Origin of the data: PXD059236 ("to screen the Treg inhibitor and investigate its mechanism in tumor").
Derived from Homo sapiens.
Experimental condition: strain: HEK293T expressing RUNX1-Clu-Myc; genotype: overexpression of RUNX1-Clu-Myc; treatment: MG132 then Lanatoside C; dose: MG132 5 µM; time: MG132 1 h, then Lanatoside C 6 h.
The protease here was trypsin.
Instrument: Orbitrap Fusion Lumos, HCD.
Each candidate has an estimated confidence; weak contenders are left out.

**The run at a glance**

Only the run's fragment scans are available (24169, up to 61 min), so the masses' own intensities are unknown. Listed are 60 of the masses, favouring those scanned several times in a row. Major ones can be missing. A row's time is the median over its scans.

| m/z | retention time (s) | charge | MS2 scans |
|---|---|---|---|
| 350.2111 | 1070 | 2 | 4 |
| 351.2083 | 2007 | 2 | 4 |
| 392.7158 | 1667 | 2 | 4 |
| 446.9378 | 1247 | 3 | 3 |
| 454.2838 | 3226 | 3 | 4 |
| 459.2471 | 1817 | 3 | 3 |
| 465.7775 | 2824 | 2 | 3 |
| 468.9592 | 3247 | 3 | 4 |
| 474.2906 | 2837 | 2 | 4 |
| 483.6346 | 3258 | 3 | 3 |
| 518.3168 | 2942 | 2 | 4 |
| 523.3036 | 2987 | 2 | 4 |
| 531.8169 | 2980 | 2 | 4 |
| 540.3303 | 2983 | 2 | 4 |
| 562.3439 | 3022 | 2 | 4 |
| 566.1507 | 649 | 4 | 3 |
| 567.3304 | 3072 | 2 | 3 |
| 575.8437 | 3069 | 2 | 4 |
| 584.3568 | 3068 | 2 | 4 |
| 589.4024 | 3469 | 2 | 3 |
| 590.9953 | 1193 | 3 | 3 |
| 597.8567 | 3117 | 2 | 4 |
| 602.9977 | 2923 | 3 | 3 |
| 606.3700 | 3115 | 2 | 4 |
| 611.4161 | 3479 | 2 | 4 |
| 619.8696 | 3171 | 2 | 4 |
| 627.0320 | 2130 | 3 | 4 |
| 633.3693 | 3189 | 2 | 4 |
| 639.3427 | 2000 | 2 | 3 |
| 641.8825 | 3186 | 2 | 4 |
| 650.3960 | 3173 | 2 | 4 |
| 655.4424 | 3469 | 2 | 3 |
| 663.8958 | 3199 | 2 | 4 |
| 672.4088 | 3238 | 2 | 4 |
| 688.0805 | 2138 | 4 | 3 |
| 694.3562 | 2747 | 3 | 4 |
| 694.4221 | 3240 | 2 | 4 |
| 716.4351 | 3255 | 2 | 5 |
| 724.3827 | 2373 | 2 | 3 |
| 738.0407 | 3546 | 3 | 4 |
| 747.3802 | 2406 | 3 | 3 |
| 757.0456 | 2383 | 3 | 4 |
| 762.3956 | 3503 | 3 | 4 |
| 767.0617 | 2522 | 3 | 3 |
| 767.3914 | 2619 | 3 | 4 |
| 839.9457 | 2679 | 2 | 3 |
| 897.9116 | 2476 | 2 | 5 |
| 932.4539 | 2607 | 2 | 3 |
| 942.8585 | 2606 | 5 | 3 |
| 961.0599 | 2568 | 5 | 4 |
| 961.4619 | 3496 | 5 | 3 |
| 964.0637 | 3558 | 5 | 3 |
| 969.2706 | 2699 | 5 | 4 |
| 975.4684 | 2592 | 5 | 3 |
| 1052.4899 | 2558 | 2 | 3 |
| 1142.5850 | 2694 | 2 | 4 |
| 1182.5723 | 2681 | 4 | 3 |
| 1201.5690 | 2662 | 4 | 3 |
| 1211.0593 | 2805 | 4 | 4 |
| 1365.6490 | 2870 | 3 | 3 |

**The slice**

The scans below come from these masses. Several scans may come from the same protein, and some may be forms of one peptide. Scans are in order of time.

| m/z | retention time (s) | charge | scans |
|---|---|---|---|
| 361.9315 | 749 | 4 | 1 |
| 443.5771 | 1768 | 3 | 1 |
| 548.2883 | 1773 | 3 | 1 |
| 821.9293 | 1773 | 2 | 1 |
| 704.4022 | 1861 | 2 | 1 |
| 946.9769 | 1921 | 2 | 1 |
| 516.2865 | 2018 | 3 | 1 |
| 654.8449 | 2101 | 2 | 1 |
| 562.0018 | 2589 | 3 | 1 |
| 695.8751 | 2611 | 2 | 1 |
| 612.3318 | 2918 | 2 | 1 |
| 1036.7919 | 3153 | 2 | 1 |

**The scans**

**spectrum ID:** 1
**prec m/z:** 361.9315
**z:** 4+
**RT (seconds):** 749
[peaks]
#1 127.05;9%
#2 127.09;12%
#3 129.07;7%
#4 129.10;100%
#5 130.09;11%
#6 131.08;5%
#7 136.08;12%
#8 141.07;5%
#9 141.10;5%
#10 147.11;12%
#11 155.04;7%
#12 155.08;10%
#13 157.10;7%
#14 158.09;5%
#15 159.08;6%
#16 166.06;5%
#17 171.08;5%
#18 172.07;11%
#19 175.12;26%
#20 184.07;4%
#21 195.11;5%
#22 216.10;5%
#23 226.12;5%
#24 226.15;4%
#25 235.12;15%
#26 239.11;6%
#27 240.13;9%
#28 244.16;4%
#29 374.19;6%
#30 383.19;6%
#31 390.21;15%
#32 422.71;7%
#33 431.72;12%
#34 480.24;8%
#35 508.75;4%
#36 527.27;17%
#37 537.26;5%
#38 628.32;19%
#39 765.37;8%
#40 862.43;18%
Leading candidate: VGNTGGPPHTHGASR (prob. 99%)
Identified fragments: {"a2": 129.10, "y1": 175.12, "y6": 628.32, "y8": 862.43, "y5": 527.27, "int PH": 235.12, "y4": 390.21, "y8²⁺": 431.72, "int GP-CO": 127.09, "int GN": 172.07, "int GP": 155.08, "y7": 765.37, "y9²⁺": 480.24, "int GA": 129.07, "y8-H2O²⁺": 422.71, "b2": 157.10, "y7-H2O²⁺": 374.19, "int HT": 239.11, "int TG": 159.08, "y7²⁺": 383.19, "int TG-H2O": 141.07, "int NT": 216.10, "int PP": 195.11, "y1-NH3": 158.09, "int TG-CO": 131.08, "y11²⁺": 537.26, "y10²⁺": 508.75}

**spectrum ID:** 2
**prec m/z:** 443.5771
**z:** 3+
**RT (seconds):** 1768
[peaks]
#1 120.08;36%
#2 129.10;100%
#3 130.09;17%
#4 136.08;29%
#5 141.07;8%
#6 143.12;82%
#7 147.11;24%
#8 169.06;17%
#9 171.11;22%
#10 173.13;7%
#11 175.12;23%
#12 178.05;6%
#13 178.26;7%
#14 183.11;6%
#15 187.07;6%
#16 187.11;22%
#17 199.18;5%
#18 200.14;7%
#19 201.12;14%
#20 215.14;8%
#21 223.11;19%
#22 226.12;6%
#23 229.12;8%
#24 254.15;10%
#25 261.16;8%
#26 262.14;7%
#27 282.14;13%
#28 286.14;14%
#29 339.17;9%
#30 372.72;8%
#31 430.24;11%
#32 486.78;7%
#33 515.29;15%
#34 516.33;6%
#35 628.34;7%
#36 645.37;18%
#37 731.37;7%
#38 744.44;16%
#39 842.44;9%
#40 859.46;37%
Leading candidate: EGLGLDVERVNK (prob. 99%)
Identified fragments: {"y1-H2O": 129.10, "y7": 859.46, "y1": 147.11, "y5": 645.37, "y1-NH3": 130.09, "b2-H2O": 169.06, "y6": 744.44, "y9²⁺": 515.29, "int GLD": 286.14, "b3-H2O": 282.14, "y7²⁺": 430.24, "b4-H2O": 339.17, "y7-NH3": 842.44, "y2": 261.16, "y6²⁺": 372.72, "y5-NH3": 628.34, "y8²⁺": 486.78, "y4": 516.33, "b2": 187.07}

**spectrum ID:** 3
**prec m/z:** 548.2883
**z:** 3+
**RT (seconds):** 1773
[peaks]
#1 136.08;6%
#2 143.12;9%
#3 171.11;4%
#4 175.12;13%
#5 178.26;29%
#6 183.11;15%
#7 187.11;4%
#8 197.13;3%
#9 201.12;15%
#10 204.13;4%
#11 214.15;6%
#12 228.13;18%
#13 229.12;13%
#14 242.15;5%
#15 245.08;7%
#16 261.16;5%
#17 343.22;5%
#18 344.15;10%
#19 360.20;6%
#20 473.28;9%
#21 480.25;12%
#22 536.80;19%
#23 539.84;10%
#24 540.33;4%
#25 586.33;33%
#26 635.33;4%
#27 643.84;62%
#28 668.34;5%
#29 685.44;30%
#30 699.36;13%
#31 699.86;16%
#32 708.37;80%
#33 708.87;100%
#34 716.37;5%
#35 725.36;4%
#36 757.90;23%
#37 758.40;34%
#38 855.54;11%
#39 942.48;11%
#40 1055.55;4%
Leading candidate: GAVEDVISRNEIQGR (prob. 99%)
Identified fragments: {"y12²⁺ isotope": 708.87, "y12²⁺": 708.37, "y11²⁺": 643.84, "y13²⁺ isotope": 758.40, "y10²⁺": 586.33, "y13²⁺": 757.90, "y9²⁺": 536.80, "b3": 228.13, "y12-H2O²⁺ isotope": 699.86, "int IS": 201.12, "int IS-H2O": 183.11, "int VE": 229.12, "y12-H2O²⁺": 699.36, "y1": 175.12, "y8²⁺": 480.25, "y8-NH3": 942.48, "int VED": 344.15, "y4": 473.28, "int AV-CO": 143.12, "int ED": 245.08, "y3": 360.20, "int IQ-CO": 214.15, "y6": 716.37, "int IQ": 242.15, "y11-NH3²⁺": 635.33, "y9-NH3": 1055.55, "int AV": 171.11}

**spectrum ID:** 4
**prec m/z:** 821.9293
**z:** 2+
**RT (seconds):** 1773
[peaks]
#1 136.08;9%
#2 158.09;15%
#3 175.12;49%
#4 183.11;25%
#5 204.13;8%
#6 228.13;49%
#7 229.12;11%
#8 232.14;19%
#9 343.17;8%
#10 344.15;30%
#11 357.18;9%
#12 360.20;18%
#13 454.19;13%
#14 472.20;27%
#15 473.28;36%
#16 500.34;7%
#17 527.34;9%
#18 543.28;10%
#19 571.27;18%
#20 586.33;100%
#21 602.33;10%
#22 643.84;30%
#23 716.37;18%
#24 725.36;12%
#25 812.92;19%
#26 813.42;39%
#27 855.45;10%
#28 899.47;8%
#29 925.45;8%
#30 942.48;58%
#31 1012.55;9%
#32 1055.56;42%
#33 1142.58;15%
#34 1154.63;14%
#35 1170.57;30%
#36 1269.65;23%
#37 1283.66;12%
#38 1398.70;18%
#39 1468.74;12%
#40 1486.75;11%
The same neutral mass as scan 3, in a different charge state and at about the same time. Recurring here: that scan's b3, y1, y3, y4, y6, y10²⁺ and y11²⁺.
Leading candidate: GAVEDVISRNEIQGR (prob. 99%)
Identified fragments: {"y10²⁺": 586.33, "y8-NH3": 942.48, "y1": 175.12, "b3": 228.13, "y9-NH3": 1055.56, "precursor-NH3²⁺": 813.42, "y4": 473.28, "y11²⁺": 643.84, "int VED": 344.15, "b11": 1170.57, "b5": 472.20, "y11-NH3": 1269.65, "precursor-H2O²⁺": 812.92, "y2": 232.14, "y6": 716.37, "b6": 571.27, "y12-NH3": 1398.70, "y3": 360.20, "y1-NH3": 158.09, "a11": 1142.58, "y10-NH3": 1154.63, "b5-H2O": 454.19, "b14": 1468.74, "b12": 1283.66, "int VE": 229.12, "y7-NH3": 855.45, "a6": 543.28, "y5": 602.33, "b4": 357.18, "y3-NH3": 343.17}

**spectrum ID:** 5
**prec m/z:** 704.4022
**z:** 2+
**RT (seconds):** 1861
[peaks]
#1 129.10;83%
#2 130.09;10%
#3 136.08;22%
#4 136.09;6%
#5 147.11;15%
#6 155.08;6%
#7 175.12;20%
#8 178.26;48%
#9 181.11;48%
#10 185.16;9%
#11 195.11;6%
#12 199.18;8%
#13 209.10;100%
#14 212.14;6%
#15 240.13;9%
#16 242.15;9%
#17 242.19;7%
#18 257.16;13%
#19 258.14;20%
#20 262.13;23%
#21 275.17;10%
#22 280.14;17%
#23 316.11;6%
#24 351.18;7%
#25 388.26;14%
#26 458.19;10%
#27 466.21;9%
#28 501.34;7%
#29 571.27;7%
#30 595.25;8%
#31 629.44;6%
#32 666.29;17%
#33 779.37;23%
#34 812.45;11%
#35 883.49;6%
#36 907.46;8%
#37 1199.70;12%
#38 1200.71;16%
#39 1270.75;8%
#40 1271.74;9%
Leading candidate: HAAADEALKILQK (prob. 99%)
Identified fragments: {"b2": 209.10, "y1-H2O": 129.10, "a2": 181.11, "b8": 779.37, "b3-H2O": 262.13, "y2-NH3": 258.14, "b7": 666.29, "b3": 280.14, "y11 isotope": 1200.71, "y1": 147.11, "y3": 388.26, "y2-H2O": 257.16, "y11": 1199.70, "y1-NH3": 130.09, "y2": 275.17, "int LQ": 242.15, "y12 isotope": 1271.74, "b5": 466.21, "b6": 595.25, "b9": 907.46, "y12": 1270.75, "y4": 501.34, "b4": 351.18, "int LK": 242.19, "int ADE": 316.11, "y5": 629.44}

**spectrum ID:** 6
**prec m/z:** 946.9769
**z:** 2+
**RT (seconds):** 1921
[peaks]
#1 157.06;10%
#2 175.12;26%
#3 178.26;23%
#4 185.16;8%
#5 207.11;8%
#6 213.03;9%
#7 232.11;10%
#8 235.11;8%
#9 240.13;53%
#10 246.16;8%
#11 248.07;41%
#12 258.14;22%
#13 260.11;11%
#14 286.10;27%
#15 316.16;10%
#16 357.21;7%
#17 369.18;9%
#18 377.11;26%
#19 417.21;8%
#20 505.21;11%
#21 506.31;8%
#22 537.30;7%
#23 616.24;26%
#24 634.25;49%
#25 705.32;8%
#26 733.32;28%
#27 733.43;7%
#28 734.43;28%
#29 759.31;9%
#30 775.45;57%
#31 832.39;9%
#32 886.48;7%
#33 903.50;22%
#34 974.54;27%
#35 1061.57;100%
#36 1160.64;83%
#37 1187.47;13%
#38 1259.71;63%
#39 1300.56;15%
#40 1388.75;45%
Leading candidate: SC[Carbamidomethyl]EKEVVSAQPATFLAR (prob. 99%)
Identified fragments: {"y10": 1061.57, "y11": 1160.64, "y12": 1259.71, "y7": 775.45, "int EK-H2O": 240.13, "b5": 634.25, "y13": 1388.75, "b2": 248.07, "b6": 733.32, "y9": 974.54, "b3": 377.11, "y1": 175.12, "b5-H2O": 616.24, "y8": 903.50, "int EK": 258.14, "b4": 505.21, "b7": 832.39, "y2": 246.16, "y4": 506.31, "int PATF": 417.21, "a6": 705.32, "y8-NH3": 886.48, "int KEV": 357.21}

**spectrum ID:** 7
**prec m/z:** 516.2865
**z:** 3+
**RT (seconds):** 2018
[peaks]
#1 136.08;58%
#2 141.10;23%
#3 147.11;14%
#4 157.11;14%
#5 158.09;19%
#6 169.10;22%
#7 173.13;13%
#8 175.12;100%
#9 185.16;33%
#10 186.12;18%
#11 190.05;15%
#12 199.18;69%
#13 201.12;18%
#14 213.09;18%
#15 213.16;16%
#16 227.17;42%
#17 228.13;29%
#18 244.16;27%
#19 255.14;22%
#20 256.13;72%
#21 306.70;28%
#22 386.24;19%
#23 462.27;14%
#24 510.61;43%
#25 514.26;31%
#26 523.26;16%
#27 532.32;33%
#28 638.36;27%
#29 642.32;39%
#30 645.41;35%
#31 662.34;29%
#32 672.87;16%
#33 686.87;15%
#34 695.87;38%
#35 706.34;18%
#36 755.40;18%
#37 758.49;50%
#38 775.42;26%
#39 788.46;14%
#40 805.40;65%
Leading candidate: RDIEQIIRNYAR (prob. 99%)
Identified fragments: {"y1": 175.12, "Y immonium": 136.08, "precursor-NH3³⁺": 510.61, "b5": 642.32, "y11²⁺": 695.87, "b4": 514.26, "y5-NH3": 662.34, "y10²⁺": 638.36, "y6-NH3": 775.42, "y1-NH3": 158.09, "b6": 755.40, "y4": 523.26, "b11²⁺": 686.87, "y1-H2O": 157.11}

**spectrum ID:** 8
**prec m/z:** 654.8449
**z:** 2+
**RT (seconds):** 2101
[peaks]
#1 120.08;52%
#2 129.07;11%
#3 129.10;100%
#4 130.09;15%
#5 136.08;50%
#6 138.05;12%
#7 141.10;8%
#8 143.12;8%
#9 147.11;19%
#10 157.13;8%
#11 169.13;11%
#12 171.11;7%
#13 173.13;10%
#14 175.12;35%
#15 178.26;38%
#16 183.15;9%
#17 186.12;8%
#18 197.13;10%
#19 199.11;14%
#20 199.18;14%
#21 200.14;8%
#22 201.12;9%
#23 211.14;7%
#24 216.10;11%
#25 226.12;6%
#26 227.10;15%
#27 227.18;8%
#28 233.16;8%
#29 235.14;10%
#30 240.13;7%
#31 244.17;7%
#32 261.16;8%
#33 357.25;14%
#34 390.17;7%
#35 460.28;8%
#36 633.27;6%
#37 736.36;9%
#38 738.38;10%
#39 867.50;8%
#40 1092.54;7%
Leading candidate: TNPEYIYAPLK (prob. 90%)
Identified fragments: {"y1-H2O": 129.10, "Y immonium": 136.08, "y1": 147.11, "y1-NH3": 130.09, "y3": 357.25, "b2": 216.10, "y7": 867.50}

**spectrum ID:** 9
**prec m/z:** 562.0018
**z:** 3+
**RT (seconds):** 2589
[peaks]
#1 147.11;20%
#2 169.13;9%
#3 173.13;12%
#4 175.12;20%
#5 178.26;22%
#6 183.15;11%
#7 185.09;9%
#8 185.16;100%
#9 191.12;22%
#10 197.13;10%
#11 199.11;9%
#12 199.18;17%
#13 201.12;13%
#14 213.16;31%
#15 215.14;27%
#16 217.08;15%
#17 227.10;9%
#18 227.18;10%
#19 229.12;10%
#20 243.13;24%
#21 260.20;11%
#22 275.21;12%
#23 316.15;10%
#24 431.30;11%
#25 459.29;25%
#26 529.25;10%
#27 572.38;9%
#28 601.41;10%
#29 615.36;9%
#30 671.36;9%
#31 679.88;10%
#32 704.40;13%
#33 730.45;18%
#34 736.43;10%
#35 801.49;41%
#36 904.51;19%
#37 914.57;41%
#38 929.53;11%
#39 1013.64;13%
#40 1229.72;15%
Leading candidate: VILESEVIAEAVGVKK (prob. 99%)
Identified fragments: {"a2": 185.16, "y8": 801.49, "y9": 914.57, "b2": 213.16, "int LE-CO": 215.14, "int LE": 243.13, "y1": 147.11, "y7": 730.45, "int IL-CO": 199.18, "y12": 1229.72, "int ES": 217.08, "int EV-CO": 201.12, "y10": 1013.64, "y2": 275.21, "y4": 431.30, "y14²⁺": 736.43, "y6": 601.41, "y13²⁺": 679.88, "int EV": 229.12, "int IL": 227.18, "int SEV": 316.15, "y12²⁺": 615.36, "b6": 671.36}

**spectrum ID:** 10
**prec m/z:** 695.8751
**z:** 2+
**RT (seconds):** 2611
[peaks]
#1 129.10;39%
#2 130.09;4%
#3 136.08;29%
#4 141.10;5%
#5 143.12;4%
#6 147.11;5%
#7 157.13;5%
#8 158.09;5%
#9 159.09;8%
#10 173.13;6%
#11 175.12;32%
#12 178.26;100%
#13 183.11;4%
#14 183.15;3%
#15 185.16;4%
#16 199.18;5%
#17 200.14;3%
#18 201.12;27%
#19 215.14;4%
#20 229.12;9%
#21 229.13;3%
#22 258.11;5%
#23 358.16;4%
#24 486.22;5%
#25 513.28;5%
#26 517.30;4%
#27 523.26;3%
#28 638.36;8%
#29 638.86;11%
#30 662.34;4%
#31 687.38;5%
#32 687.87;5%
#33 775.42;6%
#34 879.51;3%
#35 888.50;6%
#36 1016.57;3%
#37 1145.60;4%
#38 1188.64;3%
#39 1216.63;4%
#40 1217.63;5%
Compared with scan 7, the neutral mass is about 156.10 Da lighter. The peaks in common include that scan's y1, y4 and y10²⁺. Moved by the same mass: scan 7's b4 to 358.16 (b3 here), b5 to 486.22 (b4 here).
Leading candidate: DIEQIIRNYAR (prob. 99%)
Identified fragments: {"y1": 175.12, "Y immonium": 136.08, "a2": 201.12, "y10²⁺ isotope": 638.86, "b2": 229.12, "y10²⁺": 638.36, "y6-NH3": 775.42, "y7-NH3": 888.50, "b10 isotope": 1217.63, "y1-NH3": 158.09, "b4": 486.22, "b9": 1145.60, "y8²⁺": 517.30, "b10": 1216.63, "b3": 358.16, "y5-NH3": 662.34, "y4": 523.26, "y8-NH3": 1016.57, "y2-NH3": 229.13, "a10": 1188.64}

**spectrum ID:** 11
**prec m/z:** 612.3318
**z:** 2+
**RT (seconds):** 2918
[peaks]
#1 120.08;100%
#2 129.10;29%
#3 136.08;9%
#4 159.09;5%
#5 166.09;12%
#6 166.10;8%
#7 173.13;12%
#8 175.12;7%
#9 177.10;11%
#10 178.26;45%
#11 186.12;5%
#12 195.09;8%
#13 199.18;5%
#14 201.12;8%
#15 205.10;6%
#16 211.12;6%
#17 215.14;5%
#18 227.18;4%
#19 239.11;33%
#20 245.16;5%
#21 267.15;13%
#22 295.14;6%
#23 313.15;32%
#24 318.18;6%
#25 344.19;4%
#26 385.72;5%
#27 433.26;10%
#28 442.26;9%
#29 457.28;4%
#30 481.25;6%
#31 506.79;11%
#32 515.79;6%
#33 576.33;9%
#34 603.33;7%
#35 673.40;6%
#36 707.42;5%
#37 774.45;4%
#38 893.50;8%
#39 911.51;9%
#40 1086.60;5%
Leading candidate: HTGGKILGFFF (prob. 99%)
Identified fragments: {"F immonium": 120.08, "b2": 239.11, "y2": 313.15, "y1": 166.09, "int GF-CO": 177.10, "b9": 911.51, "b6-H2O": 576.33, "b9-H2O": 893.50, "precursor-H2O²⁺": 603.33, "int LGF": 318.18, "y2-H2O": 295.14, "a2": 211.12, "int GF": 205.10, "b5": 481.25, "int IL-CO": 199.18, "int GK": 186.12, "y10": 1086.60, "b7": 707.42, "int IL": 227.18, "int TGGK": 344.19}

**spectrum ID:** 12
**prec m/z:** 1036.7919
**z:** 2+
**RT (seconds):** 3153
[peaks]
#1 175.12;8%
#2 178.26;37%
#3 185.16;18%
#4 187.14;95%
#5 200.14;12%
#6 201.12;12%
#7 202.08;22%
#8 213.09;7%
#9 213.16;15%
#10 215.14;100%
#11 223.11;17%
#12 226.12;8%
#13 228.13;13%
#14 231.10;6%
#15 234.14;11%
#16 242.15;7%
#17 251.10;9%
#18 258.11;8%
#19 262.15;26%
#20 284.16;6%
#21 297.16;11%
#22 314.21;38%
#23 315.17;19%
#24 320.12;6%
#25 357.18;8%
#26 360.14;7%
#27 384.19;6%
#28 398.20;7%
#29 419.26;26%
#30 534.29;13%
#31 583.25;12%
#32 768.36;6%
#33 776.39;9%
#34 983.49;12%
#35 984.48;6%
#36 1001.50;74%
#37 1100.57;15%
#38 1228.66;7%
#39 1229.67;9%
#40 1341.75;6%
Leading candidate: no peptide assigned

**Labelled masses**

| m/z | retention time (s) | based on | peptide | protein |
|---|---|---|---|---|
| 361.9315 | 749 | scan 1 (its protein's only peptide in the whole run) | VGNTGGPPHTHGASR | CBX2 (rests on one peptide) |
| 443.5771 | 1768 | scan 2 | EGLGLDVERVNK | NKRF |
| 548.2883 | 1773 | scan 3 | GAVEDVISRNEIQGR | NKRF |
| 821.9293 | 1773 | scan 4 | GAVEDVISRNEIQGR | NKRF |
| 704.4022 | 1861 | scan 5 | HAAADEALKILQK | NKRF |
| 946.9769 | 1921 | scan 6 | SC[Carbamidomethyl]EKEVVSAQPATFLAR | GRN |
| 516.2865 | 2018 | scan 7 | RDIEQIIRNYAR | NKRF |
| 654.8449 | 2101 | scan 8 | TNPEYIYAPLK | NKRF |
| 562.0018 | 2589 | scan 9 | VILESEVIAEAVGVKK | NKRF |
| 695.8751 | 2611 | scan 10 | DIEQIIRNYAR | NKRF |
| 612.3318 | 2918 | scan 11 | HTGGKILGFFF | RPS15A |
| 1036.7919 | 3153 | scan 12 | no label | - |

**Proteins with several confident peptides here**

- Scans 2, 3, 4, 5, 7, 8, 9 and 10: 7 peptides of NF-kappa-B-repressing factor (NKRF, O15226). These scans cover residues 212-222, 399-411, 482-497, 525-539, 589-600 and 604-615 of its 690 residues.